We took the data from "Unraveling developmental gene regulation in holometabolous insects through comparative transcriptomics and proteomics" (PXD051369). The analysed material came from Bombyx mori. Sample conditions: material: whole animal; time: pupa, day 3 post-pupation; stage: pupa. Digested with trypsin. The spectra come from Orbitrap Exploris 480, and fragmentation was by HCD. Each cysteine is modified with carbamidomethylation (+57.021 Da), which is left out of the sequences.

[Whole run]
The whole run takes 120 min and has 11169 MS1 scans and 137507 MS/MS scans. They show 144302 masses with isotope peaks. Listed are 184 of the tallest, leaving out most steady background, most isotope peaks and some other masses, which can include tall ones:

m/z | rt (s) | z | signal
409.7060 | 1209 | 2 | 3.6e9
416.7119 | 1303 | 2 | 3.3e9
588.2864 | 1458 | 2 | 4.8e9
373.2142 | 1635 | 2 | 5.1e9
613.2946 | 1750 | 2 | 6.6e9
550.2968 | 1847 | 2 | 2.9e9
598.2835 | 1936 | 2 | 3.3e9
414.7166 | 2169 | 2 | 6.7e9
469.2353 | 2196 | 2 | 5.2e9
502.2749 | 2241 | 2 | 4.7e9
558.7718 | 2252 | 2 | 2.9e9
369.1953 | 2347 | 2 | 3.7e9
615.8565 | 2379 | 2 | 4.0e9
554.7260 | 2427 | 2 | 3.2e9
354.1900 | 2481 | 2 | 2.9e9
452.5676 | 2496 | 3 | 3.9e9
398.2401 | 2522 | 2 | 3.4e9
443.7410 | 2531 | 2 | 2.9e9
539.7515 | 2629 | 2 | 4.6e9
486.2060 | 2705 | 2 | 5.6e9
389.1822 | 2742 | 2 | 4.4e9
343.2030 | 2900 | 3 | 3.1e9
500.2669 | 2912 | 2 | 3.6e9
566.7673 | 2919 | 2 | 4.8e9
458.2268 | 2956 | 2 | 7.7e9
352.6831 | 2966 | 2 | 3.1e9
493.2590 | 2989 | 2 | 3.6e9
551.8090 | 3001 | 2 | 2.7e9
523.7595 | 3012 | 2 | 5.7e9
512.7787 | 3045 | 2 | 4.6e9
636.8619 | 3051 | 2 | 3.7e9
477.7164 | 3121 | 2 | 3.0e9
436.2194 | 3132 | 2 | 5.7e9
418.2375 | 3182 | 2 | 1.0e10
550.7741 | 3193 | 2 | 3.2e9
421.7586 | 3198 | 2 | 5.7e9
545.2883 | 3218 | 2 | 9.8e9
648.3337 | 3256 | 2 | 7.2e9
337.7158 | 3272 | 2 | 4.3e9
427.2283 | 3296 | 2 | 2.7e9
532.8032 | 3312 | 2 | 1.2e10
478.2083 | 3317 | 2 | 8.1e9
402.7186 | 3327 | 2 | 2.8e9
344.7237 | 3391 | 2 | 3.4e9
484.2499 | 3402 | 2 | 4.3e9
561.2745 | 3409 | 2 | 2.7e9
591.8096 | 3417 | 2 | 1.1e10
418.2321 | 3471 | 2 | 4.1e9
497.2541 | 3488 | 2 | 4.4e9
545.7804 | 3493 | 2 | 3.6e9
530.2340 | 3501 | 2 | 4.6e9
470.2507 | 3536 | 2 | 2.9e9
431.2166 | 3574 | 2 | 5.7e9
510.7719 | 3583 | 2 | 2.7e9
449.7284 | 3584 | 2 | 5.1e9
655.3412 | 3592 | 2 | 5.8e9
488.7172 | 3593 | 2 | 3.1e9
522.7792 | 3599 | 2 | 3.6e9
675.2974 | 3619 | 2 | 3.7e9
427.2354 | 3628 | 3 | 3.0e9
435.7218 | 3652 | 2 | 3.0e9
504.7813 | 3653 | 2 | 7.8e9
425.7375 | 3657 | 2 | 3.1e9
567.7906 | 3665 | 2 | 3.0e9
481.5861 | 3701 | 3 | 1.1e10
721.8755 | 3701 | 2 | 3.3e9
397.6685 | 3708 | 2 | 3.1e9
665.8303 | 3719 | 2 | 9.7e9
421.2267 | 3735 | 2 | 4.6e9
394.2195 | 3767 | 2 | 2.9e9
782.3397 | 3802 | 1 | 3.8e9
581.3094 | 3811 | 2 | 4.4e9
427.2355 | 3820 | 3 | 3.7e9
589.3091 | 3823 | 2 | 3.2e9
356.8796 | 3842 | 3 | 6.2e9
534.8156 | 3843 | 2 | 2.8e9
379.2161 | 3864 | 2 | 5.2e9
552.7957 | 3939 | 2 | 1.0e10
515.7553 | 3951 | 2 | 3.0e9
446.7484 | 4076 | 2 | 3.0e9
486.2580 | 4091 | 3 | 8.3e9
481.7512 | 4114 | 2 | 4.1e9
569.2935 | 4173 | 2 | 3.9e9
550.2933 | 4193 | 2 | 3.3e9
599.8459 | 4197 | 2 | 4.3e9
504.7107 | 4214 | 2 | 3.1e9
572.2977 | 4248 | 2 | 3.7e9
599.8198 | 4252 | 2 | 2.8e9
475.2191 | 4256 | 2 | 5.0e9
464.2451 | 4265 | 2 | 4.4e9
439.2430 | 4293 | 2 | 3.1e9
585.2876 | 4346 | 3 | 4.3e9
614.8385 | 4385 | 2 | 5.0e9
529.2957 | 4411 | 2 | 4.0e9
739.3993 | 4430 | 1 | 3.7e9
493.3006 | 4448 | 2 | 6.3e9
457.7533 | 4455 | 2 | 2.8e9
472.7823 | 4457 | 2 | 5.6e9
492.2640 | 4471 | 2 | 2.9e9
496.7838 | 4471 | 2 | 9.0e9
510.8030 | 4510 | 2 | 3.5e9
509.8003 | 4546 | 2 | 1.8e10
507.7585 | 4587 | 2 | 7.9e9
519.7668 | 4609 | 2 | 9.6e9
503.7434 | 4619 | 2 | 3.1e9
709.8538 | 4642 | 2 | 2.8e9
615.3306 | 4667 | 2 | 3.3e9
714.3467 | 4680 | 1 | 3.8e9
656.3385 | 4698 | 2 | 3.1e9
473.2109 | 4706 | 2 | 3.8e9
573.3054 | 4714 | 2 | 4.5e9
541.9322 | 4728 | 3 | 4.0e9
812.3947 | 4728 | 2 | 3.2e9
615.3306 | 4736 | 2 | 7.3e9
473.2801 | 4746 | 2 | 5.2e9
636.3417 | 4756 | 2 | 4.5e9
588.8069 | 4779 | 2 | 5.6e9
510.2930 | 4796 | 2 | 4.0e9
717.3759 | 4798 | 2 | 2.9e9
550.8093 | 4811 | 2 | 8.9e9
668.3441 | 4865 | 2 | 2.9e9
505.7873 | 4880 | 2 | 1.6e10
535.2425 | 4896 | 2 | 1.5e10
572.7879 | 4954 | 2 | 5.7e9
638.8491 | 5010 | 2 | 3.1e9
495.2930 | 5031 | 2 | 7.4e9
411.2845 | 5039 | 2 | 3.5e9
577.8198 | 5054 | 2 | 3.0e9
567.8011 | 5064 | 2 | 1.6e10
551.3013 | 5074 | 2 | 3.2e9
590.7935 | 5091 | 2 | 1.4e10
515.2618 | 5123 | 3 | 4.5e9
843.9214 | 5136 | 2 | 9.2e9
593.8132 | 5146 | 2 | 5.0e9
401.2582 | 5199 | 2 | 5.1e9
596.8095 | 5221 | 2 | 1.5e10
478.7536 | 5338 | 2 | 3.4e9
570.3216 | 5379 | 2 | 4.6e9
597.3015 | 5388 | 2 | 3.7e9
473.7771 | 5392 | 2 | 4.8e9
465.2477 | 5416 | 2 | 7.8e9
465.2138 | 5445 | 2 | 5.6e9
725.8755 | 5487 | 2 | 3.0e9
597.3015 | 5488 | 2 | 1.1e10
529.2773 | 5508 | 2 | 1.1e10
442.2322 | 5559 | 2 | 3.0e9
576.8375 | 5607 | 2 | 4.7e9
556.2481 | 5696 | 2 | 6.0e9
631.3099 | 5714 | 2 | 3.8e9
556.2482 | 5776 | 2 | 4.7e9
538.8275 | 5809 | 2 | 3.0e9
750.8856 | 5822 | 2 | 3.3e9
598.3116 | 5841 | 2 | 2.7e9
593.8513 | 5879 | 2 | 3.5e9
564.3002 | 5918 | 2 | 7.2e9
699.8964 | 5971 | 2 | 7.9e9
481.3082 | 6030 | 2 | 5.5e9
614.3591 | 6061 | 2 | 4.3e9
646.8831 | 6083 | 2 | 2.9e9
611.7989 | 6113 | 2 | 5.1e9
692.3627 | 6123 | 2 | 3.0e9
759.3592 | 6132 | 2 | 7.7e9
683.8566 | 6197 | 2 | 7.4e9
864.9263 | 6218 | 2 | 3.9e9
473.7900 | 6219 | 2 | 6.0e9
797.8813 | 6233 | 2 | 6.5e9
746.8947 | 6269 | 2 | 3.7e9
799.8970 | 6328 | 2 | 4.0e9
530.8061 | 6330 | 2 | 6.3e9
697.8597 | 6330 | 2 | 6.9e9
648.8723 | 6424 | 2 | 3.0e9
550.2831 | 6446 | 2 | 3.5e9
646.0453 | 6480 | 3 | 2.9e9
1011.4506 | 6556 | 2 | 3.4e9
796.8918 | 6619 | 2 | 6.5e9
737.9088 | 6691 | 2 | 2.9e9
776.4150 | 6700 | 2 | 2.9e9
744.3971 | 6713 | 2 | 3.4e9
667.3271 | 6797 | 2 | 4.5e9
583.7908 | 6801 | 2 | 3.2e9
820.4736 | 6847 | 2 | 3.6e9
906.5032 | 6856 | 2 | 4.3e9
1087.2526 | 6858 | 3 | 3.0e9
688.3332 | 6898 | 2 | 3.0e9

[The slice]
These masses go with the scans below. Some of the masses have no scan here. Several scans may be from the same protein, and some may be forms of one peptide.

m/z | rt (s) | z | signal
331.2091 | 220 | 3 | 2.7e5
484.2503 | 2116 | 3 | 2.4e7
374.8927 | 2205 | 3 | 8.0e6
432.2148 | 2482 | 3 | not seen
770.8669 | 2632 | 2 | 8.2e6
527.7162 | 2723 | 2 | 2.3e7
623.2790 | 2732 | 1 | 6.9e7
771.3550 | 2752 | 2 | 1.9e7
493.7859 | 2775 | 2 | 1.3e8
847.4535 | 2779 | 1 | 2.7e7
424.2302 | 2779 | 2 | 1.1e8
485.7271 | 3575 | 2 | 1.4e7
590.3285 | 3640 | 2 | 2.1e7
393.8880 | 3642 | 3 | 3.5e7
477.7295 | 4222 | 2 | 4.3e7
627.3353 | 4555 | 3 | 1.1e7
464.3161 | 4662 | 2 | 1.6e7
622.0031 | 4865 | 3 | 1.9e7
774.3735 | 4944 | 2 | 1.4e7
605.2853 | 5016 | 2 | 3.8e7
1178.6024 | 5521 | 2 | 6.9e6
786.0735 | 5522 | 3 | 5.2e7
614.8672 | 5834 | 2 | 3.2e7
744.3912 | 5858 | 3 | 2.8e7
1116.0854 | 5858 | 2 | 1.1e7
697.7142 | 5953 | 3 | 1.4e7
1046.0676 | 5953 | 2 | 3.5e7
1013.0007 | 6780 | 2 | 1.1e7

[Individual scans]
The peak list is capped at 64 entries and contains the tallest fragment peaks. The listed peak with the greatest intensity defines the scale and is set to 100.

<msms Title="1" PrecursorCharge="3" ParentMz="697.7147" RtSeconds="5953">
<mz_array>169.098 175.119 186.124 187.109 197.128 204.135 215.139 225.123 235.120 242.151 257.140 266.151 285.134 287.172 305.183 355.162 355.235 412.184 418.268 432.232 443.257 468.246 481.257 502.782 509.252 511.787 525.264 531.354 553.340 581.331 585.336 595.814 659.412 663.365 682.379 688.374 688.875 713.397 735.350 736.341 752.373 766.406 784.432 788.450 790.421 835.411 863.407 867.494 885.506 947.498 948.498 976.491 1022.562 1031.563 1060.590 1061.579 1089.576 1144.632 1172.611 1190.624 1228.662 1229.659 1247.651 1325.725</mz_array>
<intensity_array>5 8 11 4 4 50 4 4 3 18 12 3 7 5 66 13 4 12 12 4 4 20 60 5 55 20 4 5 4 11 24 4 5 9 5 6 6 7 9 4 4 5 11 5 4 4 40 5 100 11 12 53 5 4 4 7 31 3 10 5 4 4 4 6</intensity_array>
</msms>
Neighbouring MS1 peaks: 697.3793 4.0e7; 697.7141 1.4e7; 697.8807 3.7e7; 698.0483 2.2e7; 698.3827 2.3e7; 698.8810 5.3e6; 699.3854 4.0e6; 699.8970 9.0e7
What it could be:
1. LQLPAGADPPALYAQPALER - 0.90
Source protein: long-chain-fatty-acid--CoA ligase (A0A8R2DK44)
Identified fragments:
175.119 y1+
225.123 b2-NH3+
242.151 b2+
355.235 b3+
585.336 y5+
663.365 y12++
713.397 y6+
766.406 b8+
784.432 y7+
947.498 y8+
948.498 y8+ isotope
1031.563 b11+
1060.590 y9+
1144.632 b12+
1228.662 y11+
1229.659 y11+ isotope
1325.725 y12+

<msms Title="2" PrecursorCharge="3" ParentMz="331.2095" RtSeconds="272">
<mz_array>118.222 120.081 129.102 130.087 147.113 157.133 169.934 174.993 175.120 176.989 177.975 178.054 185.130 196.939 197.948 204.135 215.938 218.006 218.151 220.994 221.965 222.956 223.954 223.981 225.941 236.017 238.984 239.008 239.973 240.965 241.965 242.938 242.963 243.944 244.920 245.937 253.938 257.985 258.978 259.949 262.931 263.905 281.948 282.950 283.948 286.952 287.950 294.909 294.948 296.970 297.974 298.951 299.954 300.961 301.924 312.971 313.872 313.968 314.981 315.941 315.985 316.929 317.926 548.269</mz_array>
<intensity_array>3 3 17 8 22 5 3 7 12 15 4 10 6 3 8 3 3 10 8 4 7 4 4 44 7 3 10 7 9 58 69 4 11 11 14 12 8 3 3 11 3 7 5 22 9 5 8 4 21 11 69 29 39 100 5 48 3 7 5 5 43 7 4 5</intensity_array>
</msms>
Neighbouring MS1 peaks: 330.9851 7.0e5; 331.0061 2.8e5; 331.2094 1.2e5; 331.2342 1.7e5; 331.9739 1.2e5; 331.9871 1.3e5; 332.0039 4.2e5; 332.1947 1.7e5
What it could be: no confident match

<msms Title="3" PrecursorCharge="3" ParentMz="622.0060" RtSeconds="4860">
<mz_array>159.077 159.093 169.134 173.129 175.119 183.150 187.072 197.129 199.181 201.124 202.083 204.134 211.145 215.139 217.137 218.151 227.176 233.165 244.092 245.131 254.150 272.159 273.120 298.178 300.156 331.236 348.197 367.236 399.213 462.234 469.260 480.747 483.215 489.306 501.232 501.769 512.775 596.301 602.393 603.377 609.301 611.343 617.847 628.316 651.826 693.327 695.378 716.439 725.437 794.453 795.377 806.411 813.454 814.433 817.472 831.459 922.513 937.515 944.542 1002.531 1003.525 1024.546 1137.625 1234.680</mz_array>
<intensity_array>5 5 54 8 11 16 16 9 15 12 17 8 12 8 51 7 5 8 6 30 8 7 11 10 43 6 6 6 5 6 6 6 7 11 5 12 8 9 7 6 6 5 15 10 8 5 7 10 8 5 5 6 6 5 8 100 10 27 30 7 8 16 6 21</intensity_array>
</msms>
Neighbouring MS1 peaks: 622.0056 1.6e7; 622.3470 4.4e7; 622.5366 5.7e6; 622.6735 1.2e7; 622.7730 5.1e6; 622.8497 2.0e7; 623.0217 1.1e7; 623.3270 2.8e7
What it could be:
1. LMISGGAPLSPDTHLQVK - 0.90
Source protein: long-chain-fatty-acid--CoA ligase (A0A8R2DK44)
Identified fragments:
202.083 internal SGG
217.137 a2+
245.131 b2+
273.120 internal SGGA
298.178 internal PLS
469.260 y8++
512.775 y9++
617.847 y11++
725.437 y6+
937.515 y8+
1024.546 b11+
1137.625 y10+
1234.680 y11+

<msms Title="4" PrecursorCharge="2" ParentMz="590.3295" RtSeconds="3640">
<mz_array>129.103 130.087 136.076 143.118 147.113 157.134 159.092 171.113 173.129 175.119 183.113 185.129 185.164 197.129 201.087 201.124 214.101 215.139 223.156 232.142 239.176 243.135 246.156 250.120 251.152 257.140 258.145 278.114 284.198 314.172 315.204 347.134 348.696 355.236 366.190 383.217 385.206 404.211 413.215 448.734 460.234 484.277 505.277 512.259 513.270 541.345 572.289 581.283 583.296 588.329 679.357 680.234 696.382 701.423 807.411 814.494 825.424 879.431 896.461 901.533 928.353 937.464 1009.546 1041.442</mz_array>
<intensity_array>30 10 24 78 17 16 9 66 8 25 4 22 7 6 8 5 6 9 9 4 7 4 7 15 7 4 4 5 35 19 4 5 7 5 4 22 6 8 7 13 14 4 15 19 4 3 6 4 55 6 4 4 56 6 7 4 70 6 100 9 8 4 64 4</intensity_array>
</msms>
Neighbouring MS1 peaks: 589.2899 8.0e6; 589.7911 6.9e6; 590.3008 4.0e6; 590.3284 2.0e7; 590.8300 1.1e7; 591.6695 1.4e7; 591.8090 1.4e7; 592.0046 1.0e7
What it could be:
1. AVLAELAEHAR - 0.99
Source protein: long-chain-fatty-acid--CoA ligase (A0A8R2DK44)
Identified fragments:
143.118 a2+
157.134 internal LA-CO
171.113 b2+
175.119 y1+
185.129 internal LA
201.087 internal AE
215.139 internal EL-CO
243.135 internal EL
246.156 y2+
284.198 b3+
314.172 internal LAE
348.696 y6++
355.236 b4+
366.190 y3-NH3+
383.217 y3+
404.211 y7-H2O++
413.215 y7++
448.734 y8++
484.277 b5+
505.277 y9++
512.259 y4+
583.296 y5+
679.357 y6-NH3+
696.382 y6+
807.411 y7-H2O+
825.424 y7+
879.431 y8-NH3+
896.461 y8+
1009.546 y9+

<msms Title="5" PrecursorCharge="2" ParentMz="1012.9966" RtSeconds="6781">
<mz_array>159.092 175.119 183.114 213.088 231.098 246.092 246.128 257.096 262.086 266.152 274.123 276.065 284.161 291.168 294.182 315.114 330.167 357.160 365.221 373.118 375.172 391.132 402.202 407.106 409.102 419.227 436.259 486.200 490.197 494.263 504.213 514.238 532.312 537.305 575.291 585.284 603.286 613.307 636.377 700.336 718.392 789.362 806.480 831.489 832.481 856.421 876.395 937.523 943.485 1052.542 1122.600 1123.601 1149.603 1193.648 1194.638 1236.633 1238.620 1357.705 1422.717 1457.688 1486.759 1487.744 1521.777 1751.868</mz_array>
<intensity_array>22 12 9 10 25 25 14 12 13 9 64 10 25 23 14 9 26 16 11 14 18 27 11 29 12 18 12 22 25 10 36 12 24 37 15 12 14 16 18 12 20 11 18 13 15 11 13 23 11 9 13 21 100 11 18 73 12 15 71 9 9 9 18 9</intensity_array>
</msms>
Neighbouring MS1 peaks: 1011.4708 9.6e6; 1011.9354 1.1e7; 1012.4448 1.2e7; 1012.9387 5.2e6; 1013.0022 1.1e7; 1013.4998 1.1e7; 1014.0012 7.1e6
What it could be:
1. LCTEVWSPDMGLVTAAFK - 0.99
Source protein: long-chain-fatty-acid--CoA ligase (A0A8R2DK44)
Identified fragments:
159.092 imm W
213.088 internal PD
231.098 internal TE
246.128 a2+
262.086 internal CT
274.123 b2+
294.182 y2+
330.167 internal TEV
357.160 b3-H2O+
365.221 y3+
373.118 internal CTE-H2O
375.172 b3+
391.132 internal CTE
419.227 y4-NH3+
436.259 y4+
486.200 b4-H2O+
490.197 internal CTEV
504.213 b4+
514.238 internal PDMGL
537.305 y5+
575.291 a5+
603.286 b5+
613.307 internal PDMGLV
636.377 y6+
789.362 b6+
806.480 y8+
876.395 b7+
937.523 y9+
1052.542 y10+
1149.603 y11+
1236.633 y12+
1422.717 y13+
1521.777 y14+
1751.868 y16+

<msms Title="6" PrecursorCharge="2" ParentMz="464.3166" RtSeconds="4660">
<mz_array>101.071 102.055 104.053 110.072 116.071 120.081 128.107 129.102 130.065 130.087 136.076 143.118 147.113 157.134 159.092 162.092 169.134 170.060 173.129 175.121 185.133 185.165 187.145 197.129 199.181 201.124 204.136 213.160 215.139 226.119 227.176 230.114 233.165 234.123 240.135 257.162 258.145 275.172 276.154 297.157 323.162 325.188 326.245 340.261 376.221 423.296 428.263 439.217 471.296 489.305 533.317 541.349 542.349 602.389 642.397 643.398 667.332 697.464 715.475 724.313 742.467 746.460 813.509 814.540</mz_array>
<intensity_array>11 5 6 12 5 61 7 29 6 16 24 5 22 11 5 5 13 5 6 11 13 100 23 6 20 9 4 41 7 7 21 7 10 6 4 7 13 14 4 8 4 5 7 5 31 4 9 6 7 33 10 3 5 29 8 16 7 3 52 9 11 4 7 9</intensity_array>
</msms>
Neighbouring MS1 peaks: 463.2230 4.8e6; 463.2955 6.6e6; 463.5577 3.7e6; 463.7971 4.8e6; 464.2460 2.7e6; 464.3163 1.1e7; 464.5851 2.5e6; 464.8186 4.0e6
What it could be:
1. LVIILTQK - 0.99
Source protein: Bax inhibitor-1-like protein (A0FDQ1)
Identified fragments:
101.071 imm Q
129.102 y1-H2O+
130.087 y1-NH3+
147.113 y1+
185.165 a2+
187.145 internal LT-CO
197.129 internal LT-H2O
199.181 internal II-CO
213.160 b2+
215.139 internal LT
227.176 internal II
230.114 internal TQ
257.162 y2-H2O+
258.145 y2-NH3+
275.172 y2+
326.245 b3+
340.261 internal IIL
376.221 y3+
471.296 y4-H2O+
489.305 y4+
602.389 y5+
697.464 y6-H2O+
715.475 y6+
814.540 y7+

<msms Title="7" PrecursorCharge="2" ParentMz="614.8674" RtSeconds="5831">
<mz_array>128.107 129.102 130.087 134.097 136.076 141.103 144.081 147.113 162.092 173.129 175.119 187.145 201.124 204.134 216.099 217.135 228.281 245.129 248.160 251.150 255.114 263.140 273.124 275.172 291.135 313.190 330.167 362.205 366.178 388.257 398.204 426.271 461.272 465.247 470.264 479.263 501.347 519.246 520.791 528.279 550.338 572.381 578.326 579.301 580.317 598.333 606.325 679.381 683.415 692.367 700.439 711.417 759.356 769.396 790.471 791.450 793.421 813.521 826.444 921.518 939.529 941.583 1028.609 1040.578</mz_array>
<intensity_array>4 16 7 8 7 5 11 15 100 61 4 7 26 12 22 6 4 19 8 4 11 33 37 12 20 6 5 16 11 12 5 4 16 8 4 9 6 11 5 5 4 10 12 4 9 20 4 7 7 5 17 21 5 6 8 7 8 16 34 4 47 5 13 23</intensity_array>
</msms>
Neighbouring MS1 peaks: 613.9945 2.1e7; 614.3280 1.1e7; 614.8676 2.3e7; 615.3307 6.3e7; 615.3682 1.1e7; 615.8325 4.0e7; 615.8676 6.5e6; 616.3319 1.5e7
What it could be:
1. SLSQIQAILAGK - 0.99
Source protein: Major facilitator superfamily (MFS) profile domain-containing protein (A0A8R2GD17)
Identified fragments:
129.102 y1-H2O+
130.087 y1-NH3+
147.113 y1+
173.129 a2+
201.124 b2+
204.134 y2+
275.172 y3+
313.190 internal IQA
388.257 y4+
398.204 b4-H2O+
426.271 internal IQAI
501.347 y5+
572.381 y6+
683.415 y7-NH3+
700.439 y7+
813.521 y8+
941.583 y9+
1028.609 y10+

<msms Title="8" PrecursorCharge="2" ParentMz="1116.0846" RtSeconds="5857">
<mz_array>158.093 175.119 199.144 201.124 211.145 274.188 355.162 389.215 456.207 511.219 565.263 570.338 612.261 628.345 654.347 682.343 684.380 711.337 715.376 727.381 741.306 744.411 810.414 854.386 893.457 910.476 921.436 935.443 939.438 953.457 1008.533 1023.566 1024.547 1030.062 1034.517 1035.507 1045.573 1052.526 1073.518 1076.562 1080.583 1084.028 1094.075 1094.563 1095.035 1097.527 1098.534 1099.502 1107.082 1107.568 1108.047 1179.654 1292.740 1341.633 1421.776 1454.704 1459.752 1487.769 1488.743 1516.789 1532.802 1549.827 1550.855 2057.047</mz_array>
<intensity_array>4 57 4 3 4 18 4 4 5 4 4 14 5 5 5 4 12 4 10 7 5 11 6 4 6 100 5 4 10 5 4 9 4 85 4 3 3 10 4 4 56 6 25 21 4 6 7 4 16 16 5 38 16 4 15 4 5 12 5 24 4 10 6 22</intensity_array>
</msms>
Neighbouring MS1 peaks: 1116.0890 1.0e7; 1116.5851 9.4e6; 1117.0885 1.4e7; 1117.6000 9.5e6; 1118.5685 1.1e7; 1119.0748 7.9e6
What it could be:
1. GDATTLRPTCITTVPLIMDR - 0.90
Source protein: long-chain-fatty-acid--CoA ligase (A0A8R2DK44)
Identified fragments:
158.093 y1-NH3+
175.119 y1+
715.376 b7+
727.381 y6-NH3+
744.411 y6+
1030.062 y18++
1045.573 y9+
1073.518 b10+
1107.082 precursor-H2O++
1107.568 precursor-NH3++
1487.769 b14+
1516.789 y13+
2057.047 b19+

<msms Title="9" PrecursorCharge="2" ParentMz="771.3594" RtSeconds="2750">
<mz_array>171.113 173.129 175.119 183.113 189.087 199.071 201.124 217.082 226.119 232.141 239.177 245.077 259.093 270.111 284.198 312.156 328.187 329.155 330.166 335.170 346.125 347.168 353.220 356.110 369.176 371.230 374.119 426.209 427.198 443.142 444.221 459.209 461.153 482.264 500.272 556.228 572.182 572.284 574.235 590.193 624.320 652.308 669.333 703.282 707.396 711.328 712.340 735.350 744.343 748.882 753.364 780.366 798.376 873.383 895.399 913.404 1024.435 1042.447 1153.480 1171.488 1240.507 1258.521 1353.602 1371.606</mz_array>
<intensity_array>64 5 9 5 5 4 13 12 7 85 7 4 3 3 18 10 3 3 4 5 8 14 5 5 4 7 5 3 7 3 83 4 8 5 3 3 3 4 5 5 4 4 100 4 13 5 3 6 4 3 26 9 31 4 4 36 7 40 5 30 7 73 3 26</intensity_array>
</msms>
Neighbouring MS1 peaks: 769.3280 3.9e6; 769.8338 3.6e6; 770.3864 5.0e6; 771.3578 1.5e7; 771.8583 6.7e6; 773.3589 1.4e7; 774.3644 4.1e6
What it could be:
1. AVLSEEDEPQPN(deam)GR - 0.99
Source protein: long-chain-fatty-acid--CoA ligase (A0A8R2DK44)
Identified fragments:
171.113 b2+
173.129 internal LS-CO
175.119 y1+
183.113 internal LS-H2O
189.087 internal SE-CO
199.071 internal SE-H2O
201.124 internal LS
217.082 internal SE
226.119 internal PQ
232.141 y2+
245.077 internal ED
259.093 internal EE
270.111 internal PN(deam)G
284.198 b3+
312.156 internal LSE-H2O
329.155 y3-H2O+
330.166 internal LSE
346.125 internal SEE
347.168 y3+
353.220 b4-H2O+
356.110 internal EED-H2O
371.230 b4+
374.119 internal EED
426.209 y4-H2O+
427.198 y4-NH3+
444.221 y4+
459.209 internal LSEE
461.153 internal SEED
482.264 b5-H2O+
500.272 b5+
572.284 y5+
652.308 y6-NH3+
669.333 y6+
744.343 b7+
780.366 y7-H2O+
798.376 y7+
873.383 b8+
895.399 y8-H2O+
913.404 y8+
1024.435 y9-H2O+
1042.447 y9+
1153.480 y10-H2O+
1171.488 y10+
1240.507 y11-H2O+
1258.521 y11+
1353.602 y12-H2O+
1371.606 y12+

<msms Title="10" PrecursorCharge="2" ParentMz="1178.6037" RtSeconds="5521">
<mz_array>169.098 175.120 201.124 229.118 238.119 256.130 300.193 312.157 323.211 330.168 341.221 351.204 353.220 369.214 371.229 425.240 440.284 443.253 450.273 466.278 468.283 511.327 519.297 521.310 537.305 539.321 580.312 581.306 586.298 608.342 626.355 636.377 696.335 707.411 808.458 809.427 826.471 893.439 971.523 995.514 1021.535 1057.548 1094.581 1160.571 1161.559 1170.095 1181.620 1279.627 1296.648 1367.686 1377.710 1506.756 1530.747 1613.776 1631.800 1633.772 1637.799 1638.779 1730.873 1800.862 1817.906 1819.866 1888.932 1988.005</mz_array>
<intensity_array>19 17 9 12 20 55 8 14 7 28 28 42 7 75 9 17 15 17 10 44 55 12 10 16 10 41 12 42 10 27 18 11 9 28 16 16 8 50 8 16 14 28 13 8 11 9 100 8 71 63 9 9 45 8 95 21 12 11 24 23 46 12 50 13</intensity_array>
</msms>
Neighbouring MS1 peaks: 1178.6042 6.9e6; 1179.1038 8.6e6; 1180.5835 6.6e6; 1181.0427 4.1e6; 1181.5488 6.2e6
What it could be:
1. VETIIYMEDQLKPTDTQGFK - 0.90
Source protein: long-chain-fatty-acid--CoA ligase (A0A8R2DK44)
Identified fragments:
201.124 a2+
229.118 b2+
312.157 b3-H2O+
330.168 b3+
351.204 y3+
425.240 b4-H2O+
443.253 b4+
580.312 y5+
893.439 y8+
1021.535 y9+
1170.095 precursor-NH3++
1377.710 y12+
1506.756 y13+
1637.799 y14+
1800.862 y15+
1988.005 b17-H2O+

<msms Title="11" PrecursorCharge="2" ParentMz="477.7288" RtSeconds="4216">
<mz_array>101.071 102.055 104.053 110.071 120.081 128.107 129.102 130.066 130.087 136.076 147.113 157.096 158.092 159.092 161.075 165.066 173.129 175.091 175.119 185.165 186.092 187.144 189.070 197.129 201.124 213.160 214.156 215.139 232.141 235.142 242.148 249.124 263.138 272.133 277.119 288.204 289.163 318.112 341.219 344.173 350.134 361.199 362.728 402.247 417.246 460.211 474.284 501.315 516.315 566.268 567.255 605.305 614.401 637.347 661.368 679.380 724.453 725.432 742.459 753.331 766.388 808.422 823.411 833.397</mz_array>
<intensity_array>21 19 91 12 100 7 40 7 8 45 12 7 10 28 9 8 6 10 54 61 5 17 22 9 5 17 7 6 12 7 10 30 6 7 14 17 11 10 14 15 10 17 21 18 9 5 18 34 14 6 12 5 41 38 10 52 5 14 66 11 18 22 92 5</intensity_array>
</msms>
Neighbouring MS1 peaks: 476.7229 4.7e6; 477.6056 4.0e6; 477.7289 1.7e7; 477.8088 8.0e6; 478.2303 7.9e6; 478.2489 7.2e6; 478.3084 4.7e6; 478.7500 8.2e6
What it could be:
1. MGEYIWR - 0.99
Source protein: long-chain-fatty-acid--CoA ligase (A0A8R2DK44)
Identified fragments:
102.055 imm E
104.053 imm M
136.076 imm Y
158.092 y1-NH3+
159.092 imm W
161.075 a2+
175.119 y1+
189.070 b2+
318.112 b3+
344.173 y2-NH3+
350.134 internal GEY
361.199 y2+
474.284 y3+
637.347 y4+
766.388 y5+
823.411 y6+
Probably mixed in: VIQIVINR (2+, m/z 477.81): b2+ 213.160, y2+ 289.163, b3+ 341.219, y3+ 402.247, y4+ 501.315, y5+ 614.401, y6+ 742.459

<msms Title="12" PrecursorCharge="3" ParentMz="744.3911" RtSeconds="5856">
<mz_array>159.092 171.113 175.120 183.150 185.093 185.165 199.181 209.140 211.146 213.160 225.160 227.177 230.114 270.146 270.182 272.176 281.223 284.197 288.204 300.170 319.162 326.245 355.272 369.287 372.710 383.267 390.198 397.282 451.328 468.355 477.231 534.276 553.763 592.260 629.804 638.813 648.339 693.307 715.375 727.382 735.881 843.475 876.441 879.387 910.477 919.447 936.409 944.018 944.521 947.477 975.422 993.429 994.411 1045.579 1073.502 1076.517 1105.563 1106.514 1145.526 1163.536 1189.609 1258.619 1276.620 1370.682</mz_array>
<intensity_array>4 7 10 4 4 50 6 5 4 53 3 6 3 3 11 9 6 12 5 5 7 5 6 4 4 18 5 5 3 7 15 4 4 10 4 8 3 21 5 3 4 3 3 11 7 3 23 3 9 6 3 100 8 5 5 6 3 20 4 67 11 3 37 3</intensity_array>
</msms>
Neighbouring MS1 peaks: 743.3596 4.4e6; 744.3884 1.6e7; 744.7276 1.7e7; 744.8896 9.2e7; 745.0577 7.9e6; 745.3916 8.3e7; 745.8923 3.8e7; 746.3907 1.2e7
Same neutral mass as scan 8, in a different charge state and at about the same time. The peaks in common include scan 8's b7+, b10+, y1+ and y9+.
What it could be:
1. GDATTLRPTCITTVPLIMDR - 0.90
Source protein: long-chain-fatty-acid--CoA ligase (A0A8R2DK44)
Identified fragments:
175.120 y1+
372.710 y6++
534.276 y4+
715.375 b7+
727.382 y6-NH3+
843.475 y7+
944.018 y16++
944.521 y8+
1045.579 y9+
1073.502 b10+
1370.682 b13-H2O+
Probably mixed in: VLLGLGGWTDSAGDK (2+, m/z 744.89): b2+ 213.160, y3+ 319.162, b3+ 326.245, b4+ 383.267, y4+ 390.198, y5+ 477.231, y6+ 592.260, y7+ 693.307, y8+ 879.387, y9+ 936.409, y10+ 993.429, y11+ 1106.514, y12+ 1163.536, y13+ 1276.620

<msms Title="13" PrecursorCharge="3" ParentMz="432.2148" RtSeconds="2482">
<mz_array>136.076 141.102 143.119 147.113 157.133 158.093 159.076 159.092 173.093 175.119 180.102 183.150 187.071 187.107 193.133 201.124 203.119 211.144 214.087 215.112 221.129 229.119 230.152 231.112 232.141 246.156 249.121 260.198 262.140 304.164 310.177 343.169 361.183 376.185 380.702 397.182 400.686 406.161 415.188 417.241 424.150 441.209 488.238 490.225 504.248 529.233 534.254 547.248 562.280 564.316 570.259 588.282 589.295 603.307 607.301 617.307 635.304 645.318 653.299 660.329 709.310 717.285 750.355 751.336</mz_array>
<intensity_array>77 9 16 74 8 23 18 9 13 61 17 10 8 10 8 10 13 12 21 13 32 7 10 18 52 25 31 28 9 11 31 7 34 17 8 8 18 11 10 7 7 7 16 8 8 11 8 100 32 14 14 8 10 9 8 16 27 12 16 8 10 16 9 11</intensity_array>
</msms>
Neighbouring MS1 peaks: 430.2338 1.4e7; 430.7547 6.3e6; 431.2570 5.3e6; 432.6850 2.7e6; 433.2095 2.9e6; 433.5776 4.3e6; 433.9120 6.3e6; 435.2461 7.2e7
What it could be:
1. TKEEFIDAEGR - 0.99
Source protein: long-chain-fatty-acid--CoA ligase (A0A8R2DK44)
Identified fragments:
158.093 y1-NH3+
175.119 y1+
180.102 b3++
215.112 y2-NH3+
230.152 b2+
232.141 y2+
343.169 y3-H2O+
361.183 y3+
376.185 internal FID
406.161 internal EEF
415.188 y4-NH3+
488.238 b4+
529.233 y5-H2O+
534.254 internal KEEF
547.248 y5+
588.282 y10-H2O++
635.304 b5+
660.329 y6+

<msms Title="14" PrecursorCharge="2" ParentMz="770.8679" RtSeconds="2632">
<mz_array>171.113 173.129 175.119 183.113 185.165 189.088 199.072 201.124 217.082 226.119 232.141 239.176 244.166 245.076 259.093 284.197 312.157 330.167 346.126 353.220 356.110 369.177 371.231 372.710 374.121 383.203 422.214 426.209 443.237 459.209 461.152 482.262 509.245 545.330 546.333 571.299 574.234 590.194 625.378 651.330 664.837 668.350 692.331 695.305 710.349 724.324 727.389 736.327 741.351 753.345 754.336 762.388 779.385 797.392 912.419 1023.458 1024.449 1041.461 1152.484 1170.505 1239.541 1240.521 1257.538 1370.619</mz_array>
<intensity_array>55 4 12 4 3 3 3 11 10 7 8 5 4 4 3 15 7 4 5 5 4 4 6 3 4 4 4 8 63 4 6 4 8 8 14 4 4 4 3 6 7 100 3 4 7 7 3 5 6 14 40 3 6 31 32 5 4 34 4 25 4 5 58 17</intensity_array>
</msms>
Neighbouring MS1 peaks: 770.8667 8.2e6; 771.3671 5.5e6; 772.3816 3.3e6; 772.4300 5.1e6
Compared with scan 9, the neutral mass is about 0.98 Da lighter. Recurring here: scan 9's b2+, b3+, b4+, y1+ and y2+. Shifted by that mass: that scan's y4+ to 443.237, y5+ to 571.299, y6+ to 668.350, y7+ to 797.392, y8+ to 912.419.
What it could be:
1. AVLSEEDEPQPNGR - 0.99
Source protein: long-chain-fatty-acid--CoA ligase (A0A8R2DK44)
Identified fragments:
171.113 b2+
173.129 internal LS-CO
175.119 y1+
183.113 internal LS-H2O
189.088 internal SE-CO
199.072 internal SE-H2O
201.124 internal LS
217.082 internal SE
226.119 internal PQ
232.141 y2+
245.076 internal ED
259.093 internal EE
284.197 b3+
312.157 internal LSE-H2O
330.167 internal LSE
346.126 internal SEE
353.220 b4-H2O+
356.110 internal EED-H2O
371.231 b4+
374.121 internal EED
426.209 y4-NH3+
443.237 y4+
459.209 internal LSEE
461.152 internal SEED
482.262 b5-H2O+
571.299 y5+
668.350 y6+
779.385 y7-H2O+
797.392 y7+
912.419 y8+
1023.458 y9-H2O+
1041.461 y9+
1152.484 y10-H2O+
1170.505 y10+
1240.521 y11-NH3+
1257.538 y11+
1370.619 y12+

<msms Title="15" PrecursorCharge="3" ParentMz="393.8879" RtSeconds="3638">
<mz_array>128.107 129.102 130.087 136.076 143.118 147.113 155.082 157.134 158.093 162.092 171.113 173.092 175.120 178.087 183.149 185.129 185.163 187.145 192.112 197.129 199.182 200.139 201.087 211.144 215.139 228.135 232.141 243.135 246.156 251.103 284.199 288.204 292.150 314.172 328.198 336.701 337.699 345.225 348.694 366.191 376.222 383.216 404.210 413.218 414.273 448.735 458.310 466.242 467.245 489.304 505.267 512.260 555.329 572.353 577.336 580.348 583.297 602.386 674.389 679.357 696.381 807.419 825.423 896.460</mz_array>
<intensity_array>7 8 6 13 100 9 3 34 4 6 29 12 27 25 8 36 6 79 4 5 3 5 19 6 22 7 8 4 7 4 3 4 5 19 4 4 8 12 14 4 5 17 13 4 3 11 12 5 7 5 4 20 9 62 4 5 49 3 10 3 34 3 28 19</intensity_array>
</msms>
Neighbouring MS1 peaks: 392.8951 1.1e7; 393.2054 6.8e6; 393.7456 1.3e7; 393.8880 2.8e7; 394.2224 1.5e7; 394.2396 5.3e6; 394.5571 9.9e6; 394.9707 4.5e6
The same neutral mass as scan 4, in a different charge state and at about the same time. Recurring here: that scan's y4+, y5+, y6+, y6++, y7+, y7++, y8+ and y8++.
What it could be:
1. AVLAELAEHAR - 0.99
Source protein: long-chain-fatty-acid--CoA ligase (A0A8R2DK44)
Identified fragments:
143.118 a2+
157.134 internal LA-CO
158.093 y1-NH3+
171.113 b2+
173.092 internal AE-CO
175.120 y1+
185.129 internal LA
192.112 y3++
201.087 internal AE
215.139 internal EL-CO
243.135 internal EL
246.156 y2+
284.199 b3+
292.150 y5++
314.172 internal LAE
348.694 y6++
366.191 y3-NH3+
383.216 y3+
404.210 y7-H2O++
413.218 y7++
448.735 y8++
512.260 y4+
583.297 y5+
679.357 y6-NH3+
696.381 y6+
807.419 y7-H2O+
825.423 y7+
896.460 y8+

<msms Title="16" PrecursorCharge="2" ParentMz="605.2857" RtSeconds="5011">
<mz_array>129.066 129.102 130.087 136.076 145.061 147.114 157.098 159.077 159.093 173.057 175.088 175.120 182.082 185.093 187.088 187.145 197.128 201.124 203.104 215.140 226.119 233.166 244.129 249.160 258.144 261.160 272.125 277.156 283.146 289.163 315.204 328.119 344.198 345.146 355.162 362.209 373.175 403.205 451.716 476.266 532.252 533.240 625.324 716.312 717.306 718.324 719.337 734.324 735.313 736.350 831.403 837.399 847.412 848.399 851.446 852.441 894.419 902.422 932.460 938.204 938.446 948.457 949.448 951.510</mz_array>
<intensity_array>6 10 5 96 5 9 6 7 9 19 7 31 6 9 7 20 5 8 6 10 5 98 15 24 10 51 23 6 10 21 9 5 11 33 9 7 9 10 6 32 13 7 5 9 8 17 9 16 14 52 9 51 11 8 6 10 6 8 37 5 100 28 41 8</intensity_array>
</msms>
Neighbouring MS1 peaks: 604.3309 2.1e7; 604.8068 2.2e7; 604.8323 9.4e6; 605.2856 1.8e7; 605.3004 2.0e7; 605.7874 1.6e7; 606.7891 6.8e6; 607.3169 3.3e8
What it could be:
1. DGVTTMEGMLR - 0.99
Source protein: long-chain-fatty-acid--CoA ligase (A0A8R2DK44)
Identified fragments:
145.061 a2+
173.057 b2+
175.120 y1+
244.129 a3+
258.144 internal GVT
272.125 b3+
355.162 b4-H2O+
373.175 b4+
476.266 y4+
736.350 y6+
837.399 y7+
938.446 y8+

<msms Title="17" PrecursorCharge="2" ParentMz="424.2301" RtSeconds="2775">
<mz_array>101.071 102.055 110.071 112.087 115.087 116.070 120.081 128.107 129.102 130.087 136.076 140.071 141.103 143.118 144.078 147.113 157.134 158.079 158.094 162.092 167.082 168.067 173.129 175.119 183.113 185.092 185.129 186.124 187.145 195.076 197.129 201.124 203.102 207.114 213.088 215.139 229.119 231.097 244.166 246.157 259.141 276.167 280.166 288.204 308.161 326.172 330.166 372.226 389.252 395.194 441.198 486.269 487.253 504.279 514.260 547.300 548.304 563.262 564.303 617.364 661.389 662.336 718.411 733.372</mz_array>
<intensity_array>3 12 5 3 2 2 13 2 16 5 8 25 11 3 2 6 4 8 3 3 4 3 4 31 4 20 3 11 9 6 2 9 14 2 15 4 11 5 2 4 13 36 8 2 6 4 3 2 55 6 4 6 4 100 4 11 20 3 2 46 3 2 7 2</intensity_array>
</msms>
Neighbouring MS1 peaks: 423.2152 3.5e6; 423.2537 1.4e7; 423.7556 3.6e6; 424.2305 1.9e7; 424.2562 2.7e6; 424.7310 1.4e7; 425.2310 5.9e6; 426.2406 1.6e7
What it could be:
1. ETLDITR - 0.90
Identified fragments:
102.055 a1+
112.087 imm R-NH3
158.094 y1-NH3+
175.119 y1+
187.145 internal TL-CO
197.129 internal TL-H2O
201.124 internal LD-CO
203.102 a2+
213.088 b2-H2O+
215.139 internal TL
229.119 internal LD
231.097 b2+
259.141 y2-NH3+
276.167 y2+
326.172 b3-H2O+
330.166 internal TLD
372.226 y3-NH3+
389.252 y3+
441.198 b4-H2O+
486.269 y4-H2O+
487.253 y4-NH3+
504.279 y4+
617.364 y5+
718.411 y6+

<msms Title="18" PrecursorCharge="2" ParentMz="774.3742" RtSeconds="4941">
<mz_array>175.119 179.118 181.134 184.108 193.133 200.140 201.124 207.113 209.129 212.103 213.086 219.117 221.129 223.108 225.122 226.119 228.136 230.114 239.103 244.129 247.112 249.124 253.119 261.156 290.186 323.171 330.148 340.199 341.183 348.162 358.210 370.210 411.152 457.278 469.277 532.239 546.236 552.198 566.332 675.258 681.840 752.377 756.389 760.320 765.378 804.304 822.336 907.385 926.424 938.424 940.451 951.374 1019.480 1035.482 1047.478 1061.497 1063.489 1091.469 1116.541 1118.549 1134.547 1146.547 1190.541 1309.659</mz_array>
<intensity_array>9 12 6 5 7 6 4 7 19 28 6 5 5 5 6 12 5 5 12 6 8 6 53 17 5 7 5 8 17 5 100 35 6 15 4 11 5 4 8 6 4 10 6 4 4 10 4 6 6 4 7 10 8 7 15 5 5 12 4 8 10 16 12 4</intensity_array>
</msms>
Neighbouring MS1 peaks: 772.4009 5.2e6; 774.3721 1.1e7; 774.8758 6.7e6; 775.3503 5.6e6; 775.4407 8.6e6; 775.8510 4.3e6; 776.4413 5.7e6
What it could be: unassigned

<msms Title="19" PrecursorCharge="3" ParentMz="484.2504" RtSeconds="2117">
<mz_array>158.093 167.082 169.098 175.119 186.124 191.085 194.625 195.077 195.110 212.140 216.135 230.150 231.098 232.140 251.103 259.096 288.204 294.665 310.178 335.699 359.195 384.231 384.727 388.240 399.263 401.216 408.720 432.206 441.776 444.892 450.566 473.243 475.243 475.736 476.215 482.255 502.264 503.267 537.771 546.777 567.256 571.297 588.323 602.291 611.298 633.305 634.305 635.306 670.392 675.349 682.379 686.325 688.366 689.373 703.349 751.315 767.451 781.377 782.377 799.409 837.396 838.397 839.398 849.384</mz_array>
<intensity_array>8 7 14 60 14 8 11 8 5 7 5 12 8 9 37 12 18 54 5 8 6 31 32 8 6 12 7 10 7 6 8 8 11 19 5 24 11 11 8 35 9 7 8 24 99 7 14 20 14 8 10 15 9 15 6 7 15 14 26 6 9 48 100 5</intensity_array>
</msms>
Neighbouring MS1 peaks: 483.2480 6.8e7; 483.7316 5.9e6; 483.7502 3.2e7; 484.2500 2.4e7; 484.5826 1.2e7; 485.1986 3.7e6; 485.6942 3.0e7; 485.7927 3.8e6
Relative to scan 13, the neutral mass is about 156.11 Da heavier. Shared peaks include that scan's b2+, b5+ and y1+. Shifted by that mass: scan 13's y2+ to 388.240 (y3+ here), y5+ to 703.349 (y6+ here).
What it could be:
1. TKEEFIDAEGRR - 0.99
Source protein: long-chain-fatty-acid--CoA ligase (A0A8R2DK44)
Identified fragments:
158.093 y1-NH3+
175.119 y1+
194.625 y3++
212.140 b2-H2O+
230.150 b2+
294.665 y5++
359.195 b3+
388.240 y3+
408.720 y7++
450.566 y11+++
482.255 y8++
537.771 y9-H2O++
546.777 y9++
571.297 y5-NH3+
588.323 y5+
602.291 y10-H2O++
611.298 y10++
635.306 b5+
675.349 y11++
686.325 y6-NH3+
703.349 y6+
799.409 y7-NH3+

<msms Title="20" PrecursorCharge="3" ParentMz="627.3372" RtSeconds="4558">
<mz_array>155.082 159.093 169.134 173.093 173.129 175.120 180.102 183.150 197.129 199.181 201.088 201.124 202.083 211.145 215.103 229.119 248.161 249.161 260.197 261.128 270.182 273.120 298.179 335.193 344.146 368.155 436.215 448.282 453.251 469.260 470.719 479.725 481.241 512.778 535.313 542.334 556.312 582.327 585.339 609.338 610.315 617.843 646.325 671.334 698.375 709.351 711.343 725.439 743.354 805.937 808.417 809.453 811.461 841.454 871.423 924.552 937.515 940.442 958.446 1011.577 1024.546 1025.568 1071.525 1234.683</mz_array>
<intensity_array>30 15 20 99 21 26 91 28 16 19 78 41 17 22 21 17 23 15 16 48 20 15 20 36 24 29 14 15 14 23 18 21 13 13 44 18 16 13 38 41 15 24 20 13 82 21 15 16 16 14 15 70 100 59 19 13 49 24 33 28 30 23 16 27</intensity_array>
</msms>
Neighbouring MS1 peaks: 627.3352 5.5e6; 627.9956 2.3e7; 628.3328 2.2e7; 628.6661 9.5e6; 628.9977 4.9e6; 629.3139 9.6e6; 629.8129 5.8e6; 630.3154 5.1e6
Relative to scan 3, the neutral mass is about 15.99 Da heavier. Recurring here: that scan's y6+, y8+, y8++, y9++, y11+ and y11++. Shifted by that mass: scan 3's b2+ to 261.128.
What it could be:
1. LM(ox)ISGGAPLSPDTHLQVK - 0.90
Source protein: long-chain-fatty-acid--CoA ligase (A0A8R2DK44)
Identified fragments:
197.129 b2-CH4SO+
261.128 b2+
469.260 y8++
512.778 y9++
582.327 b7-CH4SO+
609.338 y11-NH3++
617.843 y11++
646.325 b7+
725.439 y6+
937.515 y8+
1024.546 y9+
1234.683 y11+
Probably mixed in: AEAM(ox)RPAQSILYSLSTK (3+, m/z 628.00): b2+ 201.088, y2+ 248.161, y3+ 335.193, y5+ 535.313, y6+ 698.375, b7+ 743.354, y7+ 811.461, b9+ 958.446, y9+ 1011.577, b10+ 1071.525

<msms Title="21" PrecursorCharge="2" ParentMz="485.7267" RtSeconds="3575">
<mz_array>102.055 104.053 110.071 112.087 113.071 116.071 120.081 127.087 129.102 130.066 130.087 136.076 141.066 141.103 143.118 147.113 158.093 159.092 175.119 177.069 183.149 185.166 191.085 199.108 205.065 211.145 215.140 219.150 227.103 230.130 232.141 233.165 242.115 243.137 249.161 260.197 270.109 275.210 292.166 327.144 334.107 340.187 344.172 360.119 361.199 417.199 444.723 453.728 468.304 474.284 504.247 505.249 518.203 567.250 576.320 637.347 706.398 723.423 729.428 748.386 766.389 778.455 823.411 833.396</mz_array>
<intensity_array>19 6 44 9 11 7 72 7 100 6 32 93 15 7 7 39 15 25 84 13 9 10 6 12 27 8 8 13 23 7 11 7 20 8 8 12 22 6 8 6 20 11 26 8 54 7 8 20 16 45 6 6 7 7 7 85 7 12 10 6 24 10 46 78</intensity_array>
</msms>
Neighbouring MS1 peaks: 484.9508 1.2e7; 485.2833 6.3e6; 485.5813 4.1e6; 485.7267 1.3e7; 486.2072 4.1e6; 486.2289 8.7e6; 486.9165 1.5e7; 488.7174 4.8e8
Compared with scan 11, the neutral mass is about 16.00 Da heavier. Shared peaks include that scan's y1+, y2+, y3+, y4+, y5+ and y6+. Shifted by that mass: that scan's b2+ to 205.065, b3+ to 334.107.
What it could be:
1. M(ox)GEYIWR - 0.99
Source protein: long-chain-fatty-acid--CoA ligase (A0A8R2DK44)
Identified fragments:
102.055 imm E
104.053 imm M
112.087 imm R-NH3
136.076 imm Y
141.066 b2-CH4SO+
158.093 y1-NH3+
159.092 imm W
175.119 y1+
177.069 a2+
205.065 b2+
270.109 b3-CH4SO+
334.107 b3+
344.172 y2-NH3+
361.199 y2+
453.728 precursor-CH4SO++
474.284 y3+
637.347 y4+
748.386 y5-H2O+
766.389 y5+
823.411 y6+

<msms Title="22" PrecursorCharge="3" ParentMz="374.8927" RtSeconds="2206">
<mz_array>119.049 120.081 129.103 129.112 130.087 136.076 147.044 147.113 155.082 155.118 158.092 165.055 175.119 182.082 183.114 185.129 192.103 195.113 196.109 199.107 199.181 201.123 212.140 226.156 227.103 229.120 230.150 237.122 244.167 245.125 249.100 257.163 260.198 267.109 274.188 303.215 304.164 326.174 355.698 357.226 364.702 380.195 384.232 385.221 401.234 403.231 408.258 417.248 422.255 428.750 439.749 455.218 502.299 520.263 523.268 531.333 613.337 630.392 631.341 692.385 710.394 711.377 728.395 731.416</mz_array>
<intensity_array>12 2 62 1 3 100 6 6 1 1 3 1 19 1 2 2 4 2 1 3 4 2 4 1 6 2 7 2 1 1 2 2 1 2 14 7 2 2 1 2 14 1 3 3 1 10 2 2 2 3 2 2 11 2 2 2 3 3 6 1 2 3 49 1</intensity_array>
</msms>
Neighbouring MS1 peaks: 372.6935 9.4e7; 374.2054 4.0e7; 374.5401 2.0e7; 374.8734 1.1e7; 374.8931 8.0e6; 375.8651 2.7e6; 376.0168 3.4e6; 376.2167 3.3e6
What it could be:
1. LIEHVIDKR - 0.60
Source protein: O-acyltransferase WSD1 C-terminal domain-containing protein (A0A8R2LYE0), if the peptide is right
Identified fragments:
158.092 y1-NH3+
175.119 y1+
199.181 a2+
257.163 y4-H2O++
303.215 y2+
384.232 y6++
439.749 y7-H2O++
531.333 y4+
630.392 y5+

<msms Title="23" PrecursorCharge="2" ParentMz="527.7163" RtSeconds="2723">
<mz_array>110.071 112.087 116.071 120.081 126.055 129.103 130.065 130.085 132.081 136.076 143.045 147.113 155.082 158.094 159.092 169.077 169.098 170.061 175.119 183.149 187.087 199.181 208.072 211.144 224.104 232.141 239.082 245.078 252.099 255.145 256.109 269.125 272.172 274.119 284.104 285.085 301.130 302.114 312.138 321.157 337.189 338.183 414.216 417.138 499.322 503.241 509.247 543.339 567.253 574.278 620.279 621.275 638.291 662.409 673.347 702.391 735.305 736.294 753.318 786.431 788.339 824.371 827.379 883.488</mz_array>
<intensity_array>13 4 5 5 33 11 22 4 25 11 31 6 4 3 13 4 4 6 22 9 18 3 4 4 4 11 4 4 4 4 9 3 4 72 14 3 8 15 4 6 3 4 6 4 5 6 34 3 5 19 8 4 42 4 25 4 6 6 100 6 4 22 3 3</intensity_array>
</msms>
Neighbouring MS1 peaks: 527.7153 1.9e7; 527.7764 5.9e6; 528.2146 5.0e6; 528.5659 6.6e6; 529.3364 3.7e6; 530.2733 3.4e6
What it could be:
1. DWDEGNYR - 0.99
Source protein: long-chain-fatty-acid--CoA ligase (A0A8R2DK44)
Identified fragments:
112.087 imm R-NH3
136.076 imm Y
158.094 y1-NH3+
159.092 imm W
175.119 y1+
245.078 internal DE
274.119 a2+
284.104 b2-H2O+
302.114 b2+
321.157 y2-NH3+
338.183 y2+
417.138 b3+
509.247 y4+
620.279 y5-H2O+
638.291 y5+
735.305 y6-H2O+
736.294 y6-NH3+
753.318 y6+
Probably mixed in: NGPIVACAPR (2+, m/z 527.78): b3+ 269.125, y2+ 272.172, y4+ 503.241, y5+ 574.278, y6+ 673.347, y7+ 786.431, y8+ 883.488

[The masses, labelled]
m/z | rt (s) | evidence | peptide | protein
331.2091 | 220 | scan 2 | unlabelled | -
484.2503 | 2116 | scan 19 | TKEEFIDAEGRR | long-chain-fatty-acid--CoA ligase (A0A8R2DK44)
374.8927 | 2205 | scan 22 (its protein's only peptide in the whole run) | LIEHVIDKR (uncertain) | O-acyltransferase WSD1 C-terminal domain-containing protein (A0A8R2LYE0), if the peptide is right (rests on one peptide)
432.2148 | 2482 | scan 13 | TKEEFIDAEGR | long-chain-fatty-acid--CoA ligase (A0A8R2DK44)
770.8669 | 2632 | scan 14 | AVLSEEDEPQPNGR | long-chain-fatty-acid--CoA ligase (A0A8R2DK44)
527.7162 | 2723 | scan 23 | DWDEGNYR | long-chain-fatty-acid--CoA ligase (A0A8R2DK44)
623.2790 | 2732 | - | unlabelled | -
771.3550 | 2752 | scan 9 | AVLSEEDEPQPN(deam)GR | long-chain-fatty-acid--CoA ligase (A0A8R2DK44)
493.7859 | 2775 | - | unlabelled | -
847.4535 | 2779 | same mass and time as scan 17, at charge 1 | ETLDITR | -
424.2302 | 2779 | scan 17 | ETLDITR | -
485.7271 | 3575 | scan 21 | M(ox)GEYIWR | long-chain-fatty-acid--CoA ligase (A0A8R2DK44)
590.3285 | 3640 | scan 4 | AVLAELAEHAR | long-chain-fatty-acid--CoA ligase (A0A8R2DK44)
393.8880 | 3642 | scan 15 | AVLAELAEHAR | long-chain-fatty-acid--CoA ligase (A0A8R2DK44)
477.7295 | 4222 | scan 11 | MGEYIWR | long-chain-fatty-acid--CoA ligase (A0A8R2DK44)
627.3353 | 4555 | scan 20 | LM(ox)ISGGAPLSPDTHLQVK | long-chain-fatty-acid--CoA ligase (A0A8R2DK44)
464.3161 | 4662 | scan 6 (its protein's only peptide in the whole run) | LVIILTQK | Bax inhibitor-1-like protein (A0FDQ1) (rests on one peptide)
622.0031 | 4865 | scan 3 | LMISGGAPLSPDTHLQVK | long-chain-fatty-acid--CoA ligase (A0A8R2DK44)
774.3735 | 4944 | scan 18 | unlabelled | -
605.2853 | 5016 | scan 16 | DGVTTMEGMLR | long-chain-fatty-acid--CoA ligase (A0A8R2DK44)
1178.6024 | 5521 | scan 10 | VETIIYMEDQLKPTDTQGFK | long-chain-fatty-acid--CoA ligase (A0A8R2DK44)
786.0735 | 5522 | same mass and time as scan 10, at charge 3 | VETIIYMEDQLKPTDTQGFK | long-chain-fatty-acid--CoA ligase (A0A8R2DK44)
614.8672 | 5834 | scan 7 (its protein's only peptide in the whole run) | SLSQIQAILAGK | Major facilitator superfamily (MFS) profile domain-containing protein (A0A8R2GD17) (rests on one peptide)
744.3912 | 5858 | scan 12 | GDATTLRPTCITTVPLIMDR | long-chain-fatty-acid--CoA ligase (A0A8R2DK44)
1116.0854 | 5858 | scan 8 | GDATTLRPTCITTVPLIMDR | long-chain-fatty-acid--CoA ligase (A0A8R2DK44)
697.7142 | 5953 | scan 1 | LQLPAGADPPALYAQPALER | long-chain-fatty-acid--CoA ligase (A0A8R2DK44)
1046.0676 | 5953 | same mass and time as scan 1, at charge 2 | LQLPAGADPPALYAQPALER | long-chain-fatty-acid--CoA ligase (A0A8R2DK44)
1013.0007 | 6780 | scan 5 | LCTEVWSPDMGLVTAAFK | long-chain-fatty-acid--CoA ligase (A0A8R2DK44)

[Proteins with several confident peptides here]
- Scans 1, 3, 4, 5, 8, 9, 10, 11, 12, 13, 14, 15, 16, 19, 20, 21 and 23: 12 peptides of long-chain-fatty-acid--CoA ligase (A0A8R2DK44). These scans cover residues 89-99, 115-128, 135-141, 236-255, 381-400, 458-475, 521-528, 557-568, 649-679 and 694-711 of its 731 residues.